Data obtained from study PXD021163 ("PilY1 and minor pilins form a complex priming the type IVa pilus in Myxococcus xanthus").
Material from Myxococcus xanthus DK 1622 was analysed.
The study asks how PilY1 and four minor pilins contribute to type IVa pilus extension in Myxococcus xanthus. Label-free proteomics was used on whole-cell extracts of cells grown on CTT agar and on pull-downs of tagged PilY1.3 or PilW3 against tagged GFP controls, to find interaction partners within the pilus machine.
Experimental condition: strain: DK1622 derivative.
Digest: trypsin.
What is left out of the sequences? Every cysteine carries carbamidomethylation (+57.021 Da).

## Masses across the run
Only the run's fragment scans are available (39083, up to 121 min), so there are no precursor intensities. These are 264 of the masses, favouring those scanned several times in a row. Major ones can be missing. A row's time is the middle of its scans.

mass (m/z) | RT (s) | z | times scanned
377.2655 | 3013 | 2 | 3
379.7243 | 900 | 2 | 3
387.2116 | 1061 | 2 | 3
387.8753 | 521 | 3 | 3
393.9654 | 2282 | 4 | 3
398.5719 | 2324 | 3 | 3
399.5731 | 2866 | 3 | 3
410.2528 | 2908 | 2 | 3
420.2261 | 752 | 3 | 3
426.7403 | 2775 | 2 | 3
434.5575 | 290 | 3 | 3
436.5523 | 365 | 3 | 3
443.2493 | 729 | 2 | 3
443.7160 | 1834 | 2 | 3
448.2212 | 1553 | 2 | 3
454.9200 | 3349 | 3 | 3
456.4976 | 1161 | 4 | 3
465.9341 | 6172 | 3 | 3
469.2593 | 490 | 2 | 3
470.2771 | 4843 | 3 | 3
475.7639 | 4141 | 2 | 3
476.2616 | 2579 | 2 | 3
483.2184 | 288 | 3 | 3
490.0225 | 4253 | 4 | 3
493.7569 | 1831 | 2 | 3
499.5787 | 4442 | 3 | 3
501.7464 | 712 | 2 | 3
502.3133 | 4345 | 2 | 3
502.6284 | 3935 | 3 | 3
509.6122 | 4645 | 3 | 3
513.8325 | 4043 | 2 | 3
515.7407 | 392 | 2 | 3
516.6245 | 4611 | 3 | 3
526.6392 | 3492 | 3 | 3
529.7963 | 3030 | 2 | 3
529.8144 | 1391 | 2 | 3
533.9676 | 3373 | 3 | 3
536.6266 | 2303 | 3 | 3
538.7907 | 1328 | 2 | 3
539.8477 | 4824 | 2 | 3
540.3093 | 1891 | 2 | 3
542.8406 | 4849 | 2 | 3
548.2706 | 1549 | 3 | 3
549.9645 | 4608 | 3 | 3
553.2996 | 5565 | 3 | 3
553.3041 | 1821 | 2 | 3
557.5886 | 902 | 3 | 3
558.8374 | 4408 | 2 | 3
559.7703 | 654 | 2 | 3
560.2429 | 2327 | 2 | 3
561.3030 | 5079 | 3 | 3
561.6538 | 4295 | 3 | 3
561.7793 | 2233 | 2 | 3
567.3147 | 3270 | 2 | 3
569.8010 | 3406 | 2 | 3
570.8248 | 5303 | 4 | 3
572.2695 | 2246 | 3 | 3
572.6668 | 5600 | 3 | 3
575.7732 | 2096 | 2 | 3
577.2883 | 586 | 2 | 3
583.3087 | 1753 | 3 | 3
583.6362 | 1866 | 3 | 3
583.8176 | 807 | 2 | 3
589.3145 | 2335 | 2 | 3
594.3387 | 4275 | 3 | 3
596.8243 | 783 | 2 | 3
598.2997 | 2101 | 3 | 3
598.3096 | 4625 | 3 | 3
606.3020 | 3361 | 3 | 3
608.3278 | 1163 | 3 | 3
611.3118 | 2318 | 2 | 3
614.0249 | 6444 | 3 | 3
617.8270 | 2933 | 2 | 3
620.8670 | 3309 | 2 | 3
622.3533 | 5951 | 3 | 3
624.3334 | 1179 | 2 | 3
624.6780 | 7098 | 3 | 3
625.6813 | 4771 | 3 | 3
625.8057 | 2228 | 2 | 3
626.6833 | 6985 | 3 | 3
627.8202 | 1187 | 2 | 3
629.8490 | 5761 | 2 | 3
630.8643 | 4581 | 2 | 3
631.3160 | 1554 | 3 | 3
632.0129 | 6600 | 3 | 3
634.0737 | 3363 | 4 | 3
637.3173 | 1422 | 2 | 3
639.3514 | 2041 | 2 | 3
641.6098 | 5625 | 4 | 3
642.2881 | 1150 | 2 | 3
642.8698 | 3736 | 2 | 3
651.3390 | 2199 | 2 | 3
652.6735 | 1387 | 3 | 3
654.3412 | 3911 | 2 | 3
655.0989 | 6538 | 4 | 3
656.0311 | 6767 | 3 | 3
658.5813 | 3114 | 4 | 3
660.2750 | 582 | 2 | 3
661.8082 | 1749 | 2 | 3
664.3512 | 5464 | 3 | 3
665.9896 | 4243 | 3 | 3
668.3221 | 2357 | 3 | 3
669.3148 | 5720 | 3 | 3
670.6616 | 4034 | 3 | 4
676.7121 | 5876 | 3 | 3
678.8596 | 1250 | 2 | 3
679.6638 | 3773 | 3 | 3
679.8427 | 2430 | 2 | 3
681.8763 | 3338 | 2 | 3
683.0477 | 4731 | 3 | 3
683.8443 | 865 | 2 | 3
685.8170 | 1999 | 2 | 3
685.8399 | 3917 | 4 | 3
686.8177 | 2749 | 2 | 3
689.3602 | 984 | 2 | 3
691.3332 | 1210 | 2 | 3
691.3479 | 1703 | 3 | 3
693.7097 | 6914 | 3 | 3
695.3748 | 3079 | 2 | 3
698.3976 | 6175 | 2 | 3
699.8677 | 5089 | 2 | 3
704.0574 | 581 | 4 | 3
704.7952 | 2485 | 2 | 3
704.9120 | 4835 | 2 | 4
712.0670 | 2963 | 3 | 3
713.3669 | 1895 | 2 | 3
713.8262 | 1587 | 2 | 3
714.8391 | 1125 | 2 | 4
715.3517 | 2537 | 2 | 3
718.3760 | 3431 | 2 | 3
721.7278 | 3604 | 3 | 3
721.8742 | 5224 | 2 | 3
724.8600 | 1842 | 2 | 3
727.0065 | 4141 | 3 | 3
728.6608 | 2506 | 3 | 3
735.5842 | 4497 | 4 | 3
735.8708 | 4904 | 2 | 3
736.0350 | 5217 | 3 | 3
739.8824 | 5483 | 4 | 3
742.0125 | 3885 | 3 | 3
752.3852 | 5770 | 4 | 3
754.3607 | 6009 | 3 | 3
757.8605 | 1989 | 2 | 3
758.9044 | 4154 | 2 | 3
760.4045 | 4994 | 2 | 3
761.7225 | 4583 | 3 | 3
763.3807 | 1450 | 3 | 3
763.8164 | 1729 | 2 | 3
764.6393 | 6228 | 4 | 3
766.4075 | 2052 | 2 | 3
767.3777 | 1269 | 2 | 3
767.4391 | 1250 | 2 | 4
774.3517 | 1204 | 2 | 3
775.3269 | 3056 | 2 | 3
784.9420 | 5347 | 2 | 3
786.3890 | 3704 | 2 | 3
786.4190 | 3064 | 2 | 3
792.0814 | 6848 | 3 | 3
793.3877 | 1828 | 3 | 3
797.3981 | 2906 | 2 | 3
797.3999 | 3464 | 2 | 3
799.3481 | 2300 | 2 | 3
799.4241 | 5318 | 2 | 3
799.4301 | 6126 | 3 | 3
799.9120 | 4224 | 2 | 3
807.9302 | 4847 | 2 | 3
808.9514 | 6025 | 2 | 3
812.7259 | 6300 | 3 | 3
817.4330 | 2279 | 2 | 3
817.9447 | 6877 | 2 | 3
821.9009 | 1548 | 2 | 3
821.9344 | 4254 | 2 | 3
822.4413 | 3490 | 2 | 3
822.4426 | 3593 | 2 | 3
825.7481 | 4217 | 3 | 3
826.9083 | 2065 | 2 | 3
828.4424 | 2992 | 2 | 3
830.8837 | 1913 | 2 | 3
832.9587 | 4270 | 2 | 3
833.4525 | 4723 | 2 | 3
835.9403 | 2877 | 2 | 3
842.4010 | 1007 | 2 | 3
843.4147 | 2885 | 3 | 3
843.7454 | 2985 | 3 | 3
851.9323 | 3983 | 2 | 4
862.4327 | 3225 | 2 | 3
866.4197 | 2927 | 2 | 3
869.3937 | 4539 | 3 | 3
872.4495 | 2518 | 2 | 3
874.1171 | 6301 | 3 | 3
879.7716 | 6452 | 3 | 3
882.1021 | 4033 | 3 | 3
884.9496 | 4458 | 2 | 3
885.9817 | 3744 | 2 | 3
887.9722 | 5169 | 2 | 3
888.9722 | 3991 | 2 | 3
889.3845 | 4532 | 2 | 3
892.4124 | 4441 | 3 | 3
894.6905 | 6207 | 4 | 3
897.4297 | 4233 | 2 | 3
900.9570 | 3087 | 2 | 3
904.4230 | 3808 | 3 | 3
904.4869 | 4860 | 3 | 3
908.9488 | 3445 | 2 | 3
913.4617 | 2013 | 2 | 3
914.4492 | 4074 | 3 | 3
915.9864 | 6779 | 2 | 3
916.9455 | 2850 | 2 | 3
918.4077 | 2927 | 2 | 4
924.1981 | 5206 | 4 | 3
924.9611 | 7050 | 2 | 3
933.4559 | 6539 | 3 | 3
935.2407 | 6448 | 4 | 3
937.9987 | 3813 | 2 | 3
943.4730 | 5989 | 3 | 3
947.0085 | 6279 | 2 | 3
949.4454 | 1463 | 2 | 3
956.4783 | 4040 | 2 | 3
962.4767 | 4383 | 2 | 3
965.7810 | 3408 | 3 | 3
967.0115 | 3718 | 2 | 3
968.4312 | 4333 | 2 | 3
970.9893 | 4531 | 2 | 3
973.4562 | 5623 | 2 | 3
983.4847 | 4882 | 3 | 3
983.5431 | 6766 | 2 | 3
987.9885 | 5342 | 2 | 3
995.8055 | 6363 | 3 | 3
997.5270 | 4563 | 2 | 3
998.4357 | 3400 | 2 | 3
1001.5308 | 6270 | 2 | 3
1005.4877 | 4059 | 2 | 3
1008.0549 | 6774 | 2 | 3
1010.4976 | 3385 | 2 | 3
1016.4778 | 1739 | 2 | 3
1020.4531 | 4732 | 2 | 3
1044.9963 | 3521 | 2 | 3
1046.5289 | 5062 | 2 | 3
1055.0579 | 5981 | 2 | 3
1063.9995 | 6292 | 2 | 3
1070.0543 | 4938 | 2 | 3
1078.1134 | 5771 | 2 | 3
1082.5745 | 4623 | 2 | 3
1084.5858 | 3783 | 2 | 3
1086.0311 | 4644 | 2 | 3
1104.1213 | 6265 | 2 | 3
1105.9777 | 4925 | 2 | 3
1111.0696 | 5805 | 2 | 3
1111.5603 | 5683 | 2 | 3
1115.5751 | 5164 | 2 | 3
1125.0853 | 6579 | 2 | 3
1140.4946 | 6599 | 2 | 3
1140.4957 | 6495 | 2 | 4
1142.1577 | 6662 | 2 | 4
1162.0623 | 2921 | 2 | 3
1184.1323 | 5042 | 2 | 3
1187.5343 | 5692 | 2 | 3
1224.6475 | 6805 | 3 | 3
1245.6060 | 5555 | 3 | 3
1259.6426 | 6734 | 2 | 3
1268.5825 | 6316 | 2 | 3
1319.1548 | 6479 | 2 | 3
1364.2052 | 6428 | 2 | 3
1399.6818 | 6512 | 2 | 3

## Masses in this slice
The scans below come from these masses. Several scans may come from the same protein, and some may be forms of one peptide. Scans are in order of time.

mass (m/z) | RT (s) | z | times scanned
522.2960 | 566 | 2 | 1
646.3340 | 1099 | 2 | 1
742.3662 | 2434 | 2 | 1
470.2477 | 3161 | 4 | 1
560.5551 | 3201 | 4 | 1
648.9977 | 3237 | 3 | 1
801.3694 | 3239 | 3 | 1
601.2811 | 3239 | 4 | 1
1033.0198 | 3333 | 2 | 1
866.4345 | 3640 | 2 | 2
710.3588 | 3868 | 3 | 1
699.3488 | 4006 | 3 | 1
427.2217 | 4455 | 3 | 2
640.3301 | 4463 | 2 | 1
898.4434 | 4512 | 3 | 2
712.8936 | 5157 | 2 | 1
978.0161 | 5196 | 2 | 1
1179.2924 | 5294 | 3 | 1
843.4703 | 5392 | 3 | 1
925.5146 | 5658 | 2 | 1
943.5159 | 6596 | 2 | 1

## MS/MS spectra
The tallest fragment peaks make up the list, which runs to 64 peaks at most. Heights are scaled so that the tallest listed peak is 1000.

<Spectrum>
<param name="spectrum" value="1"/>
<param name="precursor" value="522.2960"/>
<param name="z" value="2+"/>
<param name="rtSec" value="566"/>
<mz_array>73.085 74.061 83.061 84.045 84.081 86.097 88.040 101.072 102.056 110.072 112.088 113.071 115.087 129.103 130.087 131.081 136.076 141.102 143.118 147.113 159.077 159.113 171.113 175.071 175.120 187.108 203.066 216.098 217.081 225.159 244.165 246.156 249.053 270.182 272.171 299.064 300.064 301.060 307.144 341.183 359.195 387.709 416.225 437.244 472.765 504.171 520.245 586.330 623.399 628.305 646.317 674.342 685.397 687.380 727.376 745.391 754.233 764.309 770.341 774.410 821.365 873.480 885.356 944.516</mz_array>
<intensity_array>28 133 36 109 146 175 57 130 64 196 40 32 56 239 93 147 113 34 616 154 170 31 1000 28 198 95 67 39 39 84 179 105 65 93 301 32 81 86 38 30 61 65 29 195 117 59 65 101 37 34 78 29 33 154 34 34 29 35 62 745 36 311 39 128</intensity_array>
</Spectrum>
Fragment annotation: 147.113 = y1 +K | 359.195 = y3 +PD | 586.330 = y5 +AR | 687.380 = y6 +T | 774.410 = y7 +S | 387.709 = y7(2+) | 873.480 = y8 +V | 437.244 = y8(2+) | 944.516 = y9 +A | 472.765 = y9(2+) | 171.113 = b2 +VA | 270.182 = b3 +V | 685.397 = b7 | 129.103 = y1-H2O | 130.087 = y1-NH3 | 341.183 = y3-H2O | 143.118 = a2 | 159.113 = internal VS-CO | 187.108 = internal VS | 416.225 = internal STAR | 74.061 = immonium T | 84.081 = immonium K-NH3 | 88.040 = immonium D | 112.088 = immonium R-NH3
Match: VAVSTARPDK
Certainty: firm
Source protein: Phosphoserine aminotransferase (serC, Q1D2L9)

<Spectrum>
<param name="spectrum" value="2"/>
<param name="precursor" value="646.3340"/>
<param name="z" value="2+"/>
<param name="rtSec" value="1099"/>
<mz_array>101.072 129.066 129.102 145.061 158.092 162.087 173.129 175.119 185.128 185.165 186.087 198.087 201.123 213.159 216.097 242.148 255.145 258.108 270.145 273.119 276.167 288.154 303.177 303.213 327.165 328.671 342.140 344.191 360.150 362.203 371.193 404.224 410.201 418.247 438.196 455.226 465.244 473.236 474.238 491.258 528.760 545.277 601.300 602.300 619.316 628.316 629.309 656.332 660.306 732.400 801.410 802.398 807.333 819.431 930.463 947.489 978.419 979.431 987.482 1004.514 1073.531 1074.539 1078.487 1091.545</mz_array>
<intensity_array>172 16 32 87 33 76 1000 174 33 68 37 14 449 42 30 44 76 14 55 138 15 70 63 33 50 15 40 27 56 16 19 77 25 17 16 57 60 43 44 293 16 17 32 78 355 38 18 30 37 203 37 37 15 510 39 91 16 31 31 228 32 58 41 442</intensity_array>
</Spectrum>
Fragment annotation: 175.119 = y1 +R | 303.177 = y2 +Q | 404.224 = y3 +T | 491.258 = y4 +S | 619.316 = y5 +Q | 732.400 = y6 +L | 819.431 = y7 +S | 947.489 = y8 +Q | 1004.514 = y9 +G | 1091.545 = y10 +S | 201.123 = b2 +SL | 288.154 = b3 +S | 473.236 = b5 +GQ | 801.410 = b8 +SLQ | 158.092 = y1-NH3 | 601.300 = y5-H2O | 802.398 = y7-NH3 | 930.463 = y8-NH3 | 465.244 = y8-H2O(2+) | 987.482 = y9-NH3 | 1073.531 = y10-H2O | 270.145 = b3-H2O | 327.165 = b4-H2O | 455.226 = b5-H2O | 173.129 = a2 | 145.061 = internal SG | 186.087 = internal GQ | 198.087 = internal QS-H2O | 216.097 = internal QS | 242.148 = internal LQ | 273.119 = internal SGQ | 360.150 = internal SGQS | 101.072 = immonium Q
Match: SLSGQSLQSTQR
Certainty: firm
Source protein: Methyl-accepting chemotaxis protein (MXAN_0174, Q1DFW6)

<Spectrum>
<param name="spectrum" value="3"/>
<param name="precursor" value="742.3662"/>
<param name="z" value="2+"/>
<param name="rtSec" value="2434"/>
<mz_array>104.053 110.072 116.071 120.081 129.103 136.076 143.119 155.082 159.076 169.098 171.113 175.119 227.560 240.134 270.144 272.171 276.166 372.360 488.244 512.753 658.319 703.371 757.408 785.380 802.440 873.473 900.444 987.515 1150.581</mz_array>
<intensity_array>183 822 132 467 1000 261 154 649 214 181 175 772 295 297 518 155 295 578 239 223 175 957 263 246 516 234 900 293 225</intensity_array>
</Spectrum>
Fragment annotation: 175.119 = y1 +R | 703.371 = y6 | 802.440 = y7 +V | 873.473 = y8 +A | 987.515 = y9 +N | 1150.581 = y10 +Y | 169.098 = b2-H2O | 270.144 = b3-CH4SO | 104.053 = immonium M | 136.076 = immonium Y
Match: VSM[+15.9949]YNAVSVENVR
Certainty: firm
Source protein: Phosphoserine aminotransferase (serC, Q1D2L9)

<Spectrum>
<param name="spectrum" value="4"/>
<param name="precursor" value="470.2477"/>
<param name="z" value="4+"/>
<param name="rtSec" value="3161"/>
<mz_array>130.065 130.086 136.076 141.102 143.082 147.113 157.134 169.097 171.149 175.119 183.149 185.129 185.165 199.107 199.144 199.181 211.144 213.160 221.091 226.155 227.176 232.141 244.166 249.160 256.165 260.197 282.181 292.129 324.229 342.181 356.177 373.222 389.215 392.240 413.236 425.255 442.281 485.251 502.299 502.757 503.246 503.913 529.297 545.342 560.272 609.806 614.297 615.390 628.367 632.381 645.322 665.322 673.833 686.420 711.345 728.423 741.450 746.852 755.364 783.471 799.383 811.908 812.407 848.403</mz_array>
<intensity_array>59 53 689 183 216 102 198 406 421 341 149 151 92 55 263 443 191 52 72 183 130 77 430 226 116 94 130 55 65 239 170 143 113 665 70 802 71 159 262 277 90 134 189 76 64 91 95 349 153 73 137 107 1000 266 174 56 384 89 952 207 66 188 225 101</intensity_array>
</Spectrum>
Fragment annotation: 175.119 = y1 +R | 485.251 = y3 +FY | 614.297 = y4 +E | 711.345 = y5 +P | 356.177 = y5(2+) | 848.403 = y6 +H | 502.757 = y7(2+) +R | 560.272 = y8(2+) +D | 609.806 = y9(2+) +V | 645.322 = y10(2+) +A | 673.833 = y11(2+) +G | 755.364 = y12(2+) +Y | 503.913 = y12(3+) | 811.908 = y13(2+) +L | 143.082 = b2 +AA | 256.165 = b3 +L | 665.322 = y11-NH3(2+) | 746.852 = y12-NH3(2+) | 292.129 = internal YGA | 136.076 = immonium Y | 812.407 = y13(2+)+i
Match: AALLYGAVDRHPEFYR
Certainty: firm
Source protein: Phosphoserine aminotransferase (serC, Q1D2L9)

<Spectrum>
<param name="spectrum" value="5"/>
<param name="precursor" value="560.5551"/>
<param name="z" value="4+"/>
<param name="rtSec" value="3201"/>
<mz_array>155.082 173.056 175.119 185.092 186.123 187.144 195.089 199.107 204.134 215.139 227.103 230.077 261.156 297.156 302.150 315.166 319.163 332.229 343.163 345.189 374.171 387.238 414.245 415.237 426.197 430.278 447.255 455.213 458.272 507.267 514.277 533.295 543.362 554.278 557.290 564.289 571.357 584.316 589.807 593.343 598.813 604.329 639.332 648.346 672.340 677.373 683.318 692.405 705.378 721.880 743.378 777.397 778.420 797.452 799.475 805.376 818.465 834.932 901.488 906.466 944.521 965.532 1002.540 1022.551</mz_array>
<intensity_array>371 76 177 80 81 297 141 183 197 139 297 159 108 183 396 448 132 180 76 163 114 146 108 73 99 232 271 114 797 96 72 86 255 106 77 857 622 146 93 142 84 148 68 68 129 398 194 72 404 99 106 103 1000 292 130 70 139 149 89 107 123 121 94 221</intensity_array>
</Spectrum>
Fragment annotation: nothing assigned
Match: unidentified

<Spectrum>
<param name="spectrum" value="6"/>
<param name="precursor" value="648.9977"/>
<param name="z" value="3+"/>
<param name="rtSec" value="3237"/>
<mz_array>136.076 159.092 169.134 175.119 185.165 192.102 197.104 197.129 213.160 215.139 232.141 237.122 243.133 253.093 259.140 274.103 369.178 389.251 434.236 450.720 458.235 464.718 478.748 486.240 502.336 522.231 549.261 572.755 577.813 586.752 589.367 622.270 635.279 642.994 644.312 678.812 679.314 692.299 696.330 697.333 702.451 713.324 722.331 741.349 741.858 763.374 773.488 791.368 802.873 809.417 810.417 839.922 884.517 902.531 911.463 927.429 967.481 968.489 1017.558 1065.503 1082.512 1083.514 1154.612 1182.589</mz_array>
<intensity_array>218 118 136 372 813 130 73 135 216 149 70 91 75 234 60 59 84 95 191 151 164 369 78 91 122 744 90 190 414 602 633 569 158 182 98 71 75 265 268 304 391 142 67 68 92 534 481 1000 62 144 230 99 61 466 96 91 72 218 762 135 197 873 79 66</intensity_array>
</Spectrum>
Fragment annotation: 175.119 = y1 +R | 389.251 = y3 +LT | 502.336 = y4 +L | 589.367 = y5 +S | 702.451 = y6 +I | 773.488 = y7 +A | 902.531 = y8 +E | 1017.558 = y9 +D | 1154.612 = y10 +H | 577.813 = y10(2+) | 635.279 = b5 | 692.299 = b6 +G | 791.368 = b7 +V | 464.718 = b8(2+) +H | 522.231 = b9(2+) +D | 586.752 = b10(2+) +E | 622.270 = b11(2+) +A | 678.812 = b12(2+) +I | 722.331 = b13(2+) +S | 259.140 = y2-NH3 | 884.517 = y8-H2O | 197.104 = b2-NH3 | 713.324 = b13-H2O(2+) | 763.374 = a7 | 642.994 = parent-H2O(3+) | 197.129 = internal LT-H2O | 215.139 = internal LT | 253.093 = internal HD | 136.076 = immonium Y | 679.314 = b12(2+)+i
Match: GREYEGVHDEAISLLTR
Certainty: firm
Source protein: Phosphoserine aminotransferase (serC, Q1D2L9)

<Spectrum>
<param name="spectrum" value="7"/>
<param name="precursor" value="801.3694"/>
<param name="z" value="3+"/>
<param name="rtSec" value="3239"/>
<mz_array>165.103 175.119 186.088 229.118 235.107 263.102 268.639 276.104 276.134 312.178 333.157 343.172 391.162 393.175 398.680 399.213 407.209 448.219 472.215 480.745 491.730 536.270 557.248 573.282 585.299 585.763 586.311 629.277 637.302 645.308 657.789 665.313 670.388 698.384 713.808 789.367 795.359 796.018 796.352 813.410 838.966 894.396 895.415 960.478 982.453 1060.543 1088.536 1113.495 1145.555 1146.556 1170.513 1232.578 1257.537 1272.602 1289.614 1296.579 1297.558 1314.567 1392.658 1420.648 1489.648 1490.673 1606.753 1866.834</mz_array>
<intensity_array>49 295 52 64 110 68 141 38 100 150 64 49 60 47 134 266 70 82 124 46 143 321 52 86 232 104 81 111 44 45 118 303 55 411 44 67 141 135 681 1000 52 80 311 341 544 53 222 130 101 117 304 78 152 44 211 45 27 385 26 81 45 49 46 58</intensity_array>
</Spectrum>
Fragment annotation: 175.119 = y1 +R | 312.178 = y2 +H | 399.213 = y3 +S | 536.270 = y4 +H | 268.639 = y4(2+) | 665.313 = y5 +E | 333.157 = y5(2+) | 796.352 = y6 +M | 398.680 = y6(2+) | 895.415 = y7 +V | 448.219 = y7(2+) | 982.453 = y8 +S | 491.730 = y8(2+) | 1113.495 = y9 +M | 557.248 = y9(2+) | 1170.513 = y10 +G | 585.763 = y10(2+) | 1257.537 = y11 +S | 629.277 = y11(2+) | 1314.567 = y12 +G | 657.789 = y12(2+) | 795.359 = y14(2+) +FQ | 343.172 = b3 +ARD | 472.215 = b4 +E | 585.299 = b5 +L | 698.384 = b6 +I | 813.410 = b7 +D | 407.209 = b7(2+) | 960.478 = b8 +F | 480.745 = b8(2+) | 1088.536 = b9 +Q | 1145.555 = b10 +G | 573.282 = b10(2+) | 1289.614 = b12 +SG | 645.308 = b12(2+) | 1420.648 = b13 +M | 1606.753 = b15 +SV | 1866.834 = b17 +ME | 1490.673 = b14-NH3 | 670.388 = a6 | 1060.543 = a9 | 1392.658 = a13 | 186.088 = internal QG | 229.118 = internal ID | 235.107 = internal DF-CO | 263.102 = internal DF | 276.104 = internal SGM | 276.134 = internal FQ | 391.162 = internal DFQ | 1146.556 = b10+i
Match: ARDELIDFQGSGMSVMEHSHR
Certainty: firm
Source protein: Phosphoserine aminotransferase (serC, Q1D2L9)

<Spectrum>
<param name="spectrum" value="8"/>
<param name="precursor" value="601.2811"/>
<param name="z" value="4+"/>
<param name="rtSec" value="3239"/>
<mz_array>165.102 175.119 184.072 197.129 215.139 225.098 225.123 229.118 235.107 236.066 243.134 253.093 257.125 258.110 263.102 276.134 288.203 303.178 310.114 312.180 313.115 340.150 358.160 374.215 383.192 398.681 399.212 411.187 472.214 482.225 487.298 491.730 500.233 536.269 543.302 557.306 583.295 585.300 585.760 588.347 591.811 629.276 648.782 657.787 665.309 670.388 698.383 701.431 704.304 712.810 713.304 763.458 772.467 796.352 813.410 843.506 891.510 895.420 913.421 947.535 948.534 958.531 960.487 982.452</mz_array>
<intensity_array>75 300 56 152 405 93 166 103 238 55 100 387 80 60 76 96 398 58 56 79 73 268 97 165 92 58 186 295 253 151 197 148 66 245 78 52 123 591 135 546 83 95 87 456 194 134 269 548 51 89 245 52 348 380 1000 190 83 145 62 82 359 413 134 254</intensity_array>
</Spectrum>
Same neutral mass as scan 7, in a different charge state and at about the same time. Recurring here: scan 7's y6, y6(2+), y7, y8, y8(2+), y10(2+), y11(2+) and y12(2+).
Fragment annotation: 175.119 = y1 +R | 312.180 = y2 +H | 399.212 = y3 +S | 536.269 = y4 +H | 665.309 = y5 +E | 796.352 = y6 +M | 398.681 = y6(2+) | 895.420 = y7 +V | 982.452 = y8 +S | 491.730 = y8(2+) | 585.760 = y10(2+) +GM | 629.276 = y11(2+) +S | 657.787 = y12(2+) +G | 472.214 = b4 | 585.300 = b5 +L | 698.383 = b6 +I | 813.410 = b7 +D | 960.487 = b8 +F | 648.782 = y12-H2O(2+) | 712.810 = y13-H2O(2+) | 713.304 = y13-NH3(2+) | 557.306 = a5 | 670.388 = a6 | 225.098 = internal HS | 229.118 = internal ID | 235.107 = internal DF-CO | 263.102 = internal DF | 276.134 = internal FQ
Match: ARDELIDFQGSGMSVMEHSHR
Certainty: firm
Source protein: Phosphoserine aminotransferase (serC, Q1D2L9)
Another precursor seems to contribute: ELDAALTLAQR (2+), giving 243.134 = b2 | 303.178 = y2 | 358.160 = b3 | 374.215 = y3 | 487.298 = y4 | 500.233 = b5 | 588.347 = y5 | 701.431 = y6 | 772.467 = y7 | 843.506 = y8 | 958.531 = y9

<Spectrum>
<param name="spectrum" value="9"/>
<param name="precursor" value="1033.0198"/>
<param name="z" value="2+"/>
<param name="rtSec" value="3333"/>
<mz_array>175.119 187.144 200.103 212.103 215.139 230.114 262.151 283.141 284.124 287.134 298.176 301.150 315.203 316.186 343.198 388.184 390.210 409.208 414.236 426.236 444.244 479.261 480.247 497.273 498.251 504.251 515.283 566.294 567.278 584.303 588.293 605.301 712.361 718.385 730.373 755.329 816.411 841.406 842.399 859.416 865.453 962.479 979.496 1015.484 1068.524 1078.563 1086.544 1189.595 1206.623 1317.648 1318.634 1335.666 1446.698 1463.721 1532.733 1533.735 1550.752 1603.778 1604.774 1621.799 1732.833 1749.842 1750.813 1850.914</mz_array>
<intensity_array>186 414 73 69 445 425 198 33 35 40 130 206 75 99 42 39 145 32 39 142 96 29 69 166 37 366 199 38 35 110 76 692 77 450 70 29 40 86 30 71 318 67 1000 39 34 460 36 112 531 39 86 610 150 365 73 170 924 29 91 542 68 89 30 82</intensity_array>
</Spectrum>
Fragment annotation: 175.119 = y1 +R | 262.151 = y2 +S | 390.210 = y3 +Q | 504.251 = y4 +N | 605.301 = y5 +T | 718.385 = y6 +L | 865.453 = y7 +F | 979.496 = y8 +N | 1078.563 = y9 +V | 1206.623 = y10 +Q | 1335.666 = y11 +E | 1463.721 = y12 +Q | 1550.752 = y13 +S | 1621.799 = y14 +A | 1749.842 = y15 +Q | 1850.914 = y16 +T | 215.139 = b2 +TL | 316.186 = b3 +T | 444.244 = b4 +Q | 515.283 = b5 +A | 730.373 = b7 +SQ | 859.416 = b8 +E | 1086.544 = b10 +QV | 1189.595 = y10-NH3 | 1317.648 = y11-H2O | 1318.634 = y11-NH3 | 1446.698 = y12-NH3 | 1532.733 = y13-H2O | 1533.735 = y13-NH3 | 1603.778 = y14-H2O | 1604.774 = y14-NH3 | 1732.833 = y15-NH3 | 298.176 = b3-H2O | 426.236 = b4-H2O | 497.273 = b5-H2O | 498.251 = b5-NH3 | 584.303 = b6-H2O | 712.361 = b7-H2O | 841.406 = b8-H2O | 1068.524 = b10-H2O | 187.144 = a2 | 200.103 = internal QA | 212.103 = internal TQ-H2O | 230.114 = internal TQ | 283.141 = internal TQA-H2O | 287.134 = internal QAS | 301.150 = internal TQA | 343.198 = internal LTQ | 388.184 = internal TQAS | 414.236 = internal LTQA
Match: TLTQASQEQVNFLTNQSR
Certainty: firm
Source protein: Methyl-accepting chemotaxis protein (MXAN_0174, Q1DFW6)

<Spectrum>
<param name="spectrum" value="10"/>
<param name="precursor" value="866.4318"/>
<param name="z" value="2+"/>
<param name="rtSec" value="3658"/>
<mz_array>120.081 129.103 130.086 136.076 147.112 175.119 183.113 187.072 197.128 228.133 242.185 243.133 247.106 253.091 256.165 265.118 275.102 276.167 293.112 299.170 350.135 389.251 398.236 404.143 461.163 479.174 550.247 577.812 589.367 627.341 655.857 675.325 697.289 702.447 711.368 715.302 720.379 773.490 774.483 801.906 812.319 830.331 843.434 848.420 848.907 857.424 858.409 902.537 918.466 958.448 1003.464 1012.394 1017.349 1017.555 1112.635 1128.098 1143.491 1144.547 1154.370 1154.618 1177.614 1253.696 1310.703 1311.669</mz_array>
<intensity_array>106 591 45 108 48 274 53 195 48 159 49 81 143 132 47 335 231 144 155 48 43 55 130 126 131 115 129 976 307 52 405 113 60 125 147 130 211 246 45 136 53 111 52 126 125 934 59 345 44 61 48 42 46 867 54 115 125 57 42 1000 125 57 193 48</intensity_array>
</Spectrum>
Relative to scan 6, the neutral mass is about 213.12 Da lighter. The peaks in common include scan 6's y3, y5, y6, y7, y8, y9, y10 and y10(2+). Moved by the same mass: scan 6's b6 to 479.174 (b4 here).
Fragment annotation: 175.119 = y1 +R | 276.167 = y2 +T | 389.251 = y3 +L | 589.367 = y5 +SL | 702.447 = y6 +I | 773.490 = y7 +A | 902.537 = y8 +E | 1017.555 = y9 +D | 1154.618 = y10 +H | 577.812 = y10(2+) | 1253.696 = y11 +V | 627.341 = y11(2+) | 1310.703 = y12 +G | 655.857 = y12(2+) | 720.379 = y13(2+) +E | 801.906 = y14(2+) +Y | 293.112 = b2 +EY | 479.174 = b4 +EG | 715.302 = b6 +VH | 830.331 = b7 +D | 1143.491 = b10 +EAI | 711.368 = y13-H2O(2+) | 275.102 = b2-H2O | 404.143 = b3-H2O | 461.163 = b4-H2O | 697.289 = b6-H2O | 812.319 = b7-H2O | 1012.394 = b9-H2O | 265.118 = a2 | 857.424 = parent-H2O(2+) | 187.072 = internal EG | 253.091 = internal HD | 350.135 = internal YEG | 136.076 = immonium Y
Match: EYEGVHDEAISLLTR
Certainty: firm
Source protein: Phosphoserine aminotransferase (serC, Q1D2L9)

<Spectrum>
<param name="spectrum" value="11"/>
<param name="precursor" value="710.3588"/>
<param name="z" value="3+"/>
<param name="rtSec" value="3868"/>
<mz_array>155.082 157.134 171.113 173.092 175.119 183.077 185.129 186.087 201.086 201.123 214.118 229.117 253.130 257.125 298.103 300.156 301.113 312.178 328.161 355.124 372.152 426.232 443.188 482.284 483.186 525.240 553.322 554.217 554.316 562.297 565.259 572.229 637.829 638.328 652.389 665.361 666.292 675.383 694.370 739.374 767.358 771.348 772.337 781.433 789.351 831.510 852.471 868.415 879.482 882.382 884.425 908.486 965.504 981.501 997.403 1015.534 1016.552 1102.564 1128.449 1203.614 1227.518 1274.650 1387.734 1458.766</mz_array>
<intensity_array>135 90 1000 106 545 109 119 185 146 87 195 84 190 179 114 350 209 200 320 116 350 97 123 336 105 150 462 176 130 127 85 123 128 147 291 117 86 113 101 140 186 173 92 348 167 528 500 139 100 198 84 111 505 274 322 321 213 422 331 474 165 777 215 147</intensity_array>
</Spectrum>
Fragment annotation: 175.119 = y1 +R | 312.178 = y2 +H | 482.284 = y4 +GL | 553.322 = y5 +A | 652.389 = y6 +V | 781.433 = y7 +E | 852.471 = y8 +A | 1015.534 = y9 +Y | 1102.564 = y10 +S | 1203.614 = y11 +T | 1274.650 = y12 +A | 637.829 = y12(2+) | 1387.734 = y13 +I | 694.370 = y13(2+) | 1458.766 = y14 +A | 171.113 = b2 +AV | 300.156 = b3 +E | 155.082 = internal AT-H2O | 157.134 = internal AI-CO | 173.092 = internal AT | 183.077 = internal EA-H2O | 185.129 = internal AI | 186.087 = internal GQ | 201.086 = internal EA | 201.123 = internal VE-CO | 229.117 = internal VE | 257.125 = internal GQA | 301.113 = internal DGQ | 372.152 = internal ADGQ | 638.328 = y12(2+)+i
Match: AVEADGQAIATSYAEVAGLHR
Certainty: firm
Source protein: Methyl-accepting chemotaxis protein (MXAN_0174, Q1DFW6)

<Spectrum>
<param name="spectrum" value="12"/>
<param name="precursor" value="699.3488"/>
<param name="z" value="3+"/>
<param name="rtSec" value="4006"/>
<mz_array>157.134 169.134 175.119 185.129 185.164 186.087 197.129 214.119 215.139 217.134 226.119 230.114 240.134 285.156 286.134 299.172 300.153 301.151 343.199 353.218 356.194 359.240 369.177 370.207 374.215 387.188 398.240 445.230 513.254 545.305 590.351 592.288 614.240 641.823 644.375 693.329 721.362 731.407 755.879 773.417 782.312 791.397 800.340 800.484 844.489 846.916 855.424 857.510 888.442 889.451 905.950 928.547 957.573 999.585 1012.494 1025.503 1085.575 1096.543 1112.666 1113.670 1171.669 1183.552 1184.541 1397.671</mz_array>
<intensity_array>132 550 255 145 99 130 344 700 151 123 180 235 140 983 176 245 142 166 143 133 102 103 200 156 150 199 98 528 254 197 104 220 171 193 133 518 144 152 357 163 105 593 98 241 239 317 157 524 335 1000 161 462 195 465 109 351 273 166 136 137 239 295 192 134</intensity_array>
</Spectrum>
Fragment annotation: 175.119 = y1 +R | 359.240 = y3 +LA | 545.305 = y5 +GE | 644.375 = y6 +V | 773.417 = y7 +E | 888.442 = y8 +D | 1025.503 = y9 +H | 513.254 = y9(2+) | 1096.543 = y10 +A | 592.288 = y11(2+) +S | 641.823 = y12(2+) +V | 1397.671 = y13 +D | 755.879 = y14(2+) +I | 791.397 = y15(2+) +A | 855.424 = y16(2+) +Q | 905.950 = y17(2+) +T | 387.188 = b4 | 846.916 = y16-NH3(2+) | 369.177 = b4-H2O | 300.153 = internal AID | 301.151 = internal TQA | 343.199 = internal LTQ
Match: GDLTQAIDVSAHDEVGELAR
Certainty: firm
Source protein: Methyl-accepting chemotaxis protein (MXAN_0174, Q1DFW6)
Another precursor seems to contribute: VNALAAGPLSTIAAK (2+), giving 214.119 = b2 | 285.156 = b3 | 398.240 = b4 | 590.351 = y6 | 800.484 = y8 | 857.510 = y9 | 928.547 = y10 | 999.585 = y11 | 1112.666 = y12

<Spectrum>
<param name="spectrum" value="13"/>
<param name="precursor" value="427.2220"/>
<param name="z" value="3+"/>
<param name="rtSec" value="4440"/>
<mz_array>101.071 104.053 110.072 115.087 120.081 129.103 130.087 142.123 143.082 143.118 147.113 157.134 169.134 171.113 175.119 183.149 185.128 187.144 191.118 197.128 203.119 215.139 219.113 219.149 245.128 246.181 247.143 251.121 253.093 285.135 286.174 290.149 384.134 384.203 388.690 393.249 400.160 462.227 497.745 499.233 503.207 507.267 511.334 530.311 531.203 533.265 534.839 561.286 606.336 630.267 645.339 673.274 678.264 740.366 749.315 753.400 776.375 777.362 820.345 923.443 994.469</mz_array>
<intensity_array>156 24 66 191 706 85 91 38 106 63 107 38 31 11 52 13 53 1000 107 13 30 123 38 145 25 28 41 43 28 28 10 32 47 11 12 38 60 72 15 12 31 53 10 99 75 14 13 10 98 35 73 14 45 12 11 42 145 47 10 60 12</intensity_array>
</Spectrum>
Fragment annotation: 147.113 = y1 +K | 246.181 = y2 +V | 393.249 = y3 +F | 197.128 = y3(2+) | 530.311 = y4 +H | 645.339 = y5 +D | 776.375 = y6 +M | 388.690 = y6(2+) | 923.443 = y7 +F | 462.227 = y7(2+) | 994.469 = y8 +A | 497.745 = y8(2+) | 533.265 = y9(2+) +A | 215.139 = b2 +TL | 286.174 = b3 +A | 129.103 = y1-H2O | 130.087 = y1-NH3 | 187.144 = a2 | 115.087 = internal AA-CO | 143.082 = internal AA | 157.134 = internal LA-CO | 185.128 = internal LA | 191.118 = internal AF-CO | 219.113 = internal AF | 219.149 = internal FV-CO | 247.143 = internal FV | 253.093 = internal DH | 285.135 = internal HF | 290.149 = internal AAF | 384.134 = internal MDH | 384.203 = internal HFV | 400.160 = internal DHF | 499.233 = internal DHFV | 531.203 = internal FMDH | 104.053 = immonium M | 110.072 = immonium H | 120.081 = immonium F
Match: TLAAFMDHFVK
Certainty: firm
Source protein: Phosphoserine aminotransferase (serC, Q1D2L9)

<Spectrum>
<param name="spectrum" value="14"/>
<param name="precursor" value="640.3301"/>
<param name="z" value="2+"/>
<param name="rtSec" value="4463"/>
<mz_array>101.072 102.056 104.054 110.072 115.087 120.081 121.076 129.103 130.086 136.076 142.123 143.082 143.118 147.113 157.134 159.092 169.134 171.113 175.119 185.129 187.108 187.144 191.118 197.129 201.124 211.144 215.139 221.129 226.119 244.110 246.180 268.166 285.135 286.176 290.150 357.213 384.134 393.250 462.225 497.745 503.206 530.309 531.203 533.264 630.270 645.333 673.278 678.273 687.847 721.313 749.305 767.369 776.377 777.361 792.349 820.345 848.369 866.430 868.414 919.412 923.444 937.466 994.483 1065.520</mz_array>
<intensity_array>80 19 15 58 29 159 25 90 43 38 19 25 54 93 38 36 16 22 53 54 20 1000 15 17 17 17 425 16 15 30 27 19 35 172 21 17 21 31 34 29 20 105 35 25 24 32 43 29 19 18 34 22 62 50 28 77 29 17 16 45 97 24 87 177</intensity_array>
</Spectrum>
Same neutral mass as scan 13, in a different charge state and at about the same time. Shared peaks include that scan's y4, y5, y6, y7, y7(2+), y8, y8(2+) and y9(2+).
Fragment annotation: 147.113 = y1 +K | 246.180 = y2 +V | 393.250 = y3 +F | 530.309 = y4 +H | 645.333 = y5 +D | 776.377 = y6 +M | 923.444 = y7 +F | 462.225 = y7(2+) | 994.483 = y8 +A | 497.745 = y8(2+) | 1065.520 = y9 +A | 533.264 = y9(2+) | 215.139 = b2 +TL | 286.176 = b3 +A | 357.213 = b4 +A | 129.103 = y1-H2O | 130.086 = y1-NH3 | 197.129 = b2-H2O | 268.166 = b3-H2O | 187.144 = a2 | 115.087 = internal AA-CO | 143.082 = internal AA | 157.134 = internal LA-CO | 185.129 = internal LA | 285.135 = internal HF | 290.150 = internal AAF | 384.134 = internal MDH | 531.203 = internal FMDH | 104.054 = immonium M | 110.072 = immonium H | 120.081 = immonium F
Match: TLAAFMDHFVK
Certainty: firm
Source protein: Phosphoserine aminotransferase (serC, Q1D2L9)

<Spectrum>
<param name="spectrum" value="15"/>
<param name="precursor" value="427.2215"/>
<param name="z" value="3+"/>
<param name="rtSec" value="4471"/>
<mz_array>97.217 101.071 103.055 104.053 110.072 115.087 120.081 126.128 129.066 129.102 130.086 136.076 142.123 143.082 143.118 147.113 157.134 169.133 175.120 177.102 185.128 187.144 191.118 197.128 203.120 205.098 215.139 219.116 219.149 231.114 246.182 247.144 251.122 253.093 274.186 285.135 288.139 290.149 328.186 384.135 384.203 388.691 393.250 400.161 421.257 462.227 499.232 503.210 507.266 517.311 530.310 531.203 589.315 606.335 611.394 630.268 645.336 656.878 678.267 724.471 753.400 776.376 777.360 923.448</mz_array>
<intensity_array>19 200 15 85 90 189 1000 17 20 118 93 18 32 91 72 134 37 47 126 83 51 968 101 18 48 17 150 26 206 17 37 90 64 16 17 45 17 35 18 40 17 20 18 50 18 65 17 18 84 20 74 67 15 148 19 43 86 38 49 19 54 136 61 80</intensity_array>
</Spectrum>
Same precursor as scan 13. Recurring here: that scan's y3, y3(2+), y4, y5, y6, y6(2+), y7 and y7(2+).
Fragment annotation: 147.113 = y1 +K | 246.182 = y2 +V | 393.250 = y3 +F | 197.128 = y3(2+) | 530.310 = y4 +H | 645.336 = y5 +D | 776.376 = y6 +M | 388.691 = y6(2+) | 923.448 = y7 +F | 462.227 = y7(2+) | 215.139 = b2 +TL | 129.102 = y1-H2O | 130.086 = y1-NH3 | 187.144 = a2 | 115.087 = internal AA-CO | 143.082 = internal AA | 157.134 = internal LA-CO | 185.128 = internal LA | 219.149 = internal FV-CO | 247.144 = internal FV | 253.093 = internal DH | 285.135 = internal HF | 290.149 = internal AAF | 384.135 = internal MDH | 384.203 = internal HFV | 400.161 = internal DHF | 499.232 = internal DHFV | 531.203 = internal FMDH | 104.053 = immonium M | 110.072 = immonium H | 120.081 = immonium F
Match: TLAAFMDHFVK
Certainty: firm
Source protein: Phosphoserine aminotransferase (serC, Q1D2L9)

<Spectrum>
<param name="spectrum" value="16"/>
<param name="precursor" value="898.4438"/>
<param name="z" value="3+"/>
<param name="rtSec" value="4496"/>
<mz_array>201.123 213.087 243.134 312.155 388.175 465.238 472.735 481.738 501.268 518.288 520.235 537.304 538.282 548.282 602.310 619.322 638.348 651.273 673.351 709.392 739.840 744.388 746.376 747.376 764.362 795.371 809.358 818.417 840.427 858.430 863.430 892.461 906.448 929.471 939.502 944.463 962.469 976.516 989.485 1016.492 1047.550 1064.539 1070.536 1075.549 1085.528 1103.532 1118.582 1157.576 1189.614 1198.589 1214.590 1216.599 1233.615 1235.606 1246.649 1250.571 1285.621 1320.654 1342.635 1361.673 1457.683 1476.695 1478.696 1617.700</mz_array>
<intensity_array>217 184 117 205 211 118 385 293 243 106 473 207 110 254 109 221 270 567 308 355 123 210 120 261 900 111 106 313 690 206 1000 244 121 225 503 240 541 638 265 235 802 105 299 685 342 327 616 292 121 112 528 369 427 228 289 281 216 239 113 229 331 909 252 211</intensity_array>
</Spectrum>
Fragment annotation: nothing assigned
Match: not identified

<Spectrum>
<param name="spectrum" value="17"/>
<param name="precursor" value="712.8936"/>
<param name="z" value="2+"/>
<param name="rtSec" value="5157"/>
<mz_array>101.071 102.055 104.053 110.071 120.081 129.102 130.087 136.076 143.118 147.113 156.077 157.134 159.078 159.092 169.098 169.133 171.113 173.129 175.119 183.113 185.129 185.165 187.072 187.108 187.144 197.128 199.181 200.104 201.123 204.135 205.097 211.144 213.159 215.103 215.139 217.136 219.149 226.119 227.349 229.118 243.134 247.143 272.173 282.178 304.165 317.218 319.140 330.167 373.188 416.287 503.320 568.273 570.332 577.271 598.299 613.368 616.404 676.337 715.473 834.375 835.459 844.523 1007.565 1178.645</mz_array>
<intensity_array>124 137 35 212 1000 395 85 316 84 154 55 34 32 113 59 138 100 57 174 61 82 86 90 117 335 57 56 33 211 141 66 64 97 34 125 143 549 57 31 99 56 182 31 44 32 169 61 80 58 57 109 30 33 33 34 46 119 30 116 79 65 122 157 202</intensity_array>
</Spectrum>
Fragment annotation: 147.113 = y1 +K | 204.135 = y2 +G | 317.218 = y3 +L | 416.287 = y4 +V | 503.320 = y5 +S | 616.404 = y6 +L | 715.473 = y7 +V | 844.523 = y8 +E | 1178.645 = y11 +GNY | 247.143 = b2 +VF | 304.165 = b3 +G | 129.102 = y1-H2O | 130.087 = y1-NH3 | 187.108 = y2-NH3 | 219.149 = a2 | 143.118 = internal LG-CO | 171.113 = internal LG | 173.129 = internal LS-CO | 183.113 = internal LS-H2O | 185.165 = internal VL-CO | 201.123 = internal LS | 205.097 = internal FG | 213.159 = internal VL | 229.118 = internal EV | 319.140 = internal FGN | 102.055 = immonium E | 120.081 = immonium F | 136.076 = immonium Y
Match: VFGNYEVLSVLGK
Certainty: firm
Source protein: Serine/threonine protein kinase (MXAN_2980, Q1D834)

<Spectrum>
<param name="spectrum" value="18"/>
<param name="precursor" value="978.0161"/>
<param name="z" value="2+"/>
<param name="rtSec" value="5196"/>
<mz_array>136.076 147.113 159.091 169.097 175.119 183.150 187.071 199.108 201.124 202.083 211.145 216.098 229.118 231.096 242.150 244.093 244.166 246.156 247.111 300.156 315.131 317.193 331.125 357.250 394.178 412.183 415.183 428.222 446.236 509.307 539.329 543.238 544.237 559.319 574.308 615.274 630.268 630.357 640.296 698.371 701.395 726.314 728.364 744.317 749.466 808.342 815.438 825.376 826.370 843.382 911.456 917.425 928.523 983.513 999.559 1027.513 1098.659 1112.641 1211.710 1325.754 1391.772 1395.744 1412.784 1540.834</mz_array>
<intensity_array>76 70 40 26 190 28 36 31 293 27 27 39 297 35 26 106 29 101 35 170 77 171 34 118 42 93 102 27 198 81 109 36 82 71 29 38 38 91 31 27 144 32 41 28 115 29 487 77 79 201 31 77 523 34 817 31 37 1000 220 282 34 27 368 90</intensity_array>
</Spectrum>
Fragment annotation: 175.119 = y1 +R | 246.156 = y2 +A | 317.193 = y3 +A | 446.236 = y4 +E | 559.319 = y5 +I | 630.357 = y6 +A | 701.395 = y7 +A | 815.438 = y8 +N | 928.523 = y9 +L | 999.559 = y10 +A | 1112.641 = y11 +L | 1211.710 = y12 +V | 1325.754 = y13 +N | 1412.784 = y14 +S | 1540.834 = y15 +Q | 229.118 = b2 +DL | 300.156 = b3 +A | 415.183 = b4 +D | 543.238 = b5 +Q | 630.268 = b6 +S | 744.317 = b7 +N | 843.382 = b8 +V | 1027.513 = b10 +LA | 428.222 = y4-H2O | 825.376 = b8-H2O | 201.124 = a2 | 187.071 = internal AD | 202.083 = internal SN | 216.098 = internal QS | 244.093 = internal DQ | 315.131 = internal ADQ | 331.125 = internal DQS
Match: DLADQSNVLALNAAIEAAR
Certainty: firm
Source protein: Methyl-accepting chemotaxis protein (MXAN_0174, Q1DFW6)

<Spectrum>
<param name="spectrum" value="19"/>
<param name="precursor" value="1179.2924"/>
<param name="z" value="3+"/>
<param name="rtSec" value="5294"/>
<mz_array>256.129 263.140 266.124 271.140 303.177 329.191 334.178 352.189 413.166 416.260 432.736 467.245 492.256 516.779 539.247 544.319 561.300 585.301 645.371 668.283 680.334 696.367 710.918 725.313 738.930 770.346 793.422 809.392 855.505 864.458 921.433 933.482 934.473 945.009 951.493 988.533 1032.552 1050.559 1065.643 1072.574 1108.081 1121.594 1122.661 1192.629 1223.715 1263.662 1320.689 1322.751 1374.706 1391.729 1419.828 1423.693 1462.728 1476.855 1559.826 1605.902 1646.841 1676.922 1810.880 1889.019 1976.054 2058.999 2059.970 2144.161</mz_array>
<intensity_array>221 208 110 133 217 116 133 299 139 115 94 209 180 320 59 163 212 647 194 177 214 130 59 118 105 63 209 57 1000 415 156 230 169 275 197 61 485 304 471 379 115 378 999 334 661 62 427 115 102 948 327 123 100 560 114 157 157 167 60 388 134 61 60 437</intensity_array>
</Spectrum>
Fragment annotation: nothing assigned
Match: none found

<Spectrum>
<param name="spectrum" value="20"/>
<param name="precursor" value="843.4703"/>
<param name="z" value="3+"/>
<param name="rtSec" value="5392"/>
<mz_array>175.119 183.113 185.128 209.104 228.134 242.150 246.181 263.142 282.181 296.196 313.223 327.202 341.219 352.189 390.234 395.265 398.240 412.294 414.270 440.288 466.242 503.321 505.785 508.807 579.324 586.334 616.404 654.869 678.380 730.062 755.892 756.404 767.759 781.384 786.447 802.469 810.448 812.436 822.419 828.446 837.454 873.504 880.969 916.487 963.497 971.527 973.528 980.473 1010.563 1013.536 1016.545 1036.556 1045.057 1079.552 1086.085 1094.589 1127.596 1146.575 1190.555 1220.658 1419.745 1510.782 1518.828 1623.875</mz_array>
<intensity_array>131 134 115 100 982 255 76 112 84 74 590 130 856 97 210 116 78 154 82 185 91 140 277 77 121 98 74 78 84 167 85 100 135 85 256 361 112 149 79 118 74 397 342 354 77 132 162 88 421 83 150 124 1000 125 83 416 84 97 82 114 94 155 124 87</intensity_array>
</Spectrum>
Fragment annotation: 246.181 = y2 +VK | 390.234 = y4 +GS | 503.321 = y5 +I | 616.404 = y6 +I | 802.469 = y8 +GE | 873.504 = y9 +A | 1010.563 = y10 +H | 505.785 = y10(2+) | 654.869 = y13(2+) +QAV | 1510.782 = y15 +SD | 755.892 = y15(2+) | 1623.875 = y16 +L | 812.436 = y16(2+) | 880.969 = y17(2+) +H | 916.487 = y18(2+) +A | 1016.545 = y20(2+) +SI | 1045.057 = y21(2+) +G | 1094.589 = y22(2+) +V | 767.759 = y23(3+) +L | 810.448 = y25(3+) +GA | 228.134 = b3 +VGA | 341.219 = b4 +L | 440.288 = b5 +V | 1220.658 = b13 | 1419.745 = b15 +QA | 1518.828 = b16 +V | 828.446 = b17(2+) +H | 1013.536 = b21(2+) | 1086.085 = y22-NH3(2+) | 313.223 = a4 | 412.294 = a5 | 837.454 = parent-H2O(3+) | 185.128 = internal AL | 209.104 = internal AH | 242.150 = internal GAL
Match: VGALVGSIAHLSDQAVHAGEIIGSVK
Certainty: firm
Source protein: Methyl-accepting chemotaxis protein (MXAN_0174, Q1DFW6)

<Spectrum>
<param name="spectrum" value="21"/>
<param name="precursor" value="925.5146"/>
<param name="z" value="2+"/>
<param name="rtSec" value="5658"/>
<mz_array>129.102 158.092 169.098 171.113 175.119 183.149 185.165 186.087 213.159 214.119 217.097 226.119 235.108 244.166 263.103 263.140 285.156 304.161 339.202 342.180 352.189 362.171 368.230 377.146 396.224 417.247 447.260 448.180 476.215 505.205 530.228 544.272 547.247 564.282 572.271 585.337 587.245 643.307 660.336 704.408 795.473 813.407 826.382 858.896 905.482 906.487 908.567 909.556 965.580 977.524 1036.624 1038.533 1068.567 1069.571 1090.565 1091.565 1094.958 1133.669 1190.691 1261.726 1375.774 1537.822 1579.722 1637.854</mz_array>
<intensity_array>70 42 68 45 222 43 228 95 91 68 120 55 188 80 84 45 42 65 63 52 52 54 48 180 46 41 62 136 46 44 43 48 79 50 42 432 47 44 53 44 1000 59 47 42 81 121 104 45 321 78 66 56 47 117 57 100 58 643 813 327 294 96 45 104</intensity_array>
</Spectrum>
Fragment annotation: 175.119 = y1 +R | 304.161 = y2 +E | 417.247 = y3 +L | 585.337 = y5 +PA | 795.473 = y7 +PL | 965.580 = y9 +GL | 1036.624 = y10 +A | 1133.669 = y11 +P | 1190.691 = y12 +G | 1261.726 = y13 +A | 1375.774 = y14 +N | 1637.854 = y16 +N[+0.9840]F | 213.159 = b2 +VI | 660.336 = b6 | 158.092 = y1-NH3 | 572.271 = b5-NH3 | 643.307 = b6-NH3 | 1038.533 = b11-NH3 | 185.165 = a2 | 169.098 = internal PA | 171.113 = internal GL | 186.087 = internal NA | 226.119 = internal AGP | 235.108 = internal N[+0.9840]F-CO | 263.103 = internal N[+0.9840]F | 339.202 = internal PAGL | 377.146 = internal N[+0.9840]FN | 448.180 = internal N[+0.9840]FNA
Match: VIN[+0.9840]FNAGPAGLPLPALER
Certainty: firm
Source protein: Phosphoserine aminotransferase (serC, Q1D2L9)

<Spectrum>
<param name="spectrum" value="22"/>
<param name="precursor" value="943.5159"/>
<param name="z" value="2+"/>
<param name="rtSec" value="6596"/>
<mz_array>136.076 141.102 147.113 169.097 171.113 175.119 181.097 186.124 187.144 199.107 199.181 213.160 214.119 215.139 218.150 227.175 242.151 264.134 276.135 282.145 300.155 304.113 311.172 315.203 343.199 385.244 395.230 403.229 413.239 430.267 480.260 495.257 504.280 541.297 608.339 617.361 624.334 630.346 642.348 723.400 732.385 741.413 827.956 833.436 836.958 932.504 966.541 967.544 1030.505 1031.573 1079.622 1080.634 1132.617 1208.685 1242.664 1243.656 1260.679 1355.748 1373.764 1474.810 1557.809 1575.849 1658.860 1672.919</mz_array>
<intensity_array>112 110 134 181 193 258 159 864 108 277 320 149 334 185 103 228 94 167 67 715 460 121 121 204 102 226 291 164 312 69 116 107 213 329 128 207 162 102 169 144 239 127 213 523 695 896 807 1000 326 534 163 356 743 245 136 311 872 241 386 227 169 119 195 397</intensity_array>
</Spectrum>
Fragment annotation: 147.113 = y1 +K | 218.150 = y2 +A | 403.229 = y4 +NA | 504.280 = y5 +T | 617.361 = y6 +L | 732.385 = y7 +D | 833.436 = y8 +T | 932.504 = y9 +V | 1031.573 = y10 +V | 1132.617 = y11 +T | 1260.679 = y12 +Q | 1373.764 = y13 +I | 1474.810 = y14 +T | 1575.849 = y15 +T | 1672.919 = y16 +P | 836.958 = y16(2+) | 214.119 = b2 +NV | 311.172 = b3 +P | 1242.664 = y12-H2O | 1243.656 = y12-NH3 | 1355.748 = y13-H2O | 827.956 = y16-H2O(2+) | 495.257 = b5-H2O | 608.339 = b6-H2O | 186.124 = a2 | 171.113 = internal PT-CO | 181.097 = internal PT-H2O | 187.144 = internal TI-CO | 199.107 = internal PT | 215.139 = internal TI | 242.151 = internal IQ | 282.145 = internal PTT-H2O | 300.155 = internal PTT | 343.199 = internal TIQ | 413.239 = internal PTTI | 541.297 = internal PTTIQ | 642.348 = internal PTTIQT
Match: NVPTTIQTVVTDLTNAAK
Certainty: firm
Source protein: Methyl-accepting chemotaxis protein (MXAN_0174, Q1DFW6)

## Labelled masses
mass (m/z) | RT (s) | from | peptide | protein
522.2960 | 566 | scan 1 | VAVSTARPDK | serC
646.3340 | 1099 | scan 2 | SLSGQSLQSTQR | Methyl-accepting chemotaxis protein (Q1DFW6)
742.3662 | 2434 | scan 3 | VSM[+15.9949]YNAVSVENVR | serC
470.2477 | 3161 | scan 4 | AALLYGAVDRHPEFYR | serC
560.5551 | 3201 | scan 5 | unknown | -
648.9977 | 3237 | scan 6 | GREYEGVHDEAISLLTR | serC
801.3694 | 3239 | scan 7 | ARDELIDFQGSGMSVMEHSHR | serC
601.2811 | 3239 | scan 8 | ARDELIDFQGSGMSVMEHSHR | serC
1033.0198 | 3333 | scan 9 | TLTQASQEQVNFLTNQSR | Methyl-accepting chemotaxis protein (Q1DFW6)
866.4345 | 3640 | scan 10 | EYEGVHDEAISLLTR | serC
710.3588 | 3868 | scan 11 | AVEADGQAIATSYAEVAGLHR | Methyl-accepting chemotaxis protein (Q1DFW6)
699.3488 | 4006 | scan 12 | GDLTQAIDVSAHDEVGELAR | Methyl-accepting chemotaxis protein (Q1DFW6)
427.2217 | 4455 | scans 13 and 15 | TLAAFMDHFVK | serC
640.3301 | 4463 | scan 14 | TLAAFMDHFVK | serC
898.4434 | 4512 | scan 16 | unknown | -
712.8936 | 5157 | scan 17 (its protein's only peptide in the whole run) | VFGNYEVLSVLGK | Serine/threonine protein kinase (Q1D834) (rests on one peptide)
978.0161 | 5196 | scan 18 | DLADQSNVLALNAAIEAAR | Methyl-accepting chemotaxis protein (Q1DFW6)
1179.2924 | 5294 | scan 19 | unknown | -
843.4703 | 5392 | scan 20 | VGALVGSIAHLSDQAVHAGEIIGSVK | Methyl-accepting chemotaxis protein (Q1DFW6)
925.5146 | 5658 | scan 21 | VIN[+0.9840]FNAGPAGLPLPALER | serC
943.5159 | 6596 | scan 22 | NVPTTIQTVVTDLTNAAK | Methyl-accepting chemotaxis protein (Q1DFW6)

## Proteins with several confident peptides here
- Scans 1, 3, 4, 6, 7, 8, 10, 13, 14, 15 and 21: 8 peptides of Phosphoserine aminotransferase (serC, Q1D2L9). These scans cover residues 3-58, 117-126, 272-287 and 336-359 of its 362 residues.
- Scans 2, 9, 11, 12, 18, 20 and 22: 7 peptides of Methyl-accepting chemotaxis protein (MXAN_0174, Q1DFW6). These scans cover residues 154-174, 220-239, 250-285, 343-387 and 404-415 of its 530 residues.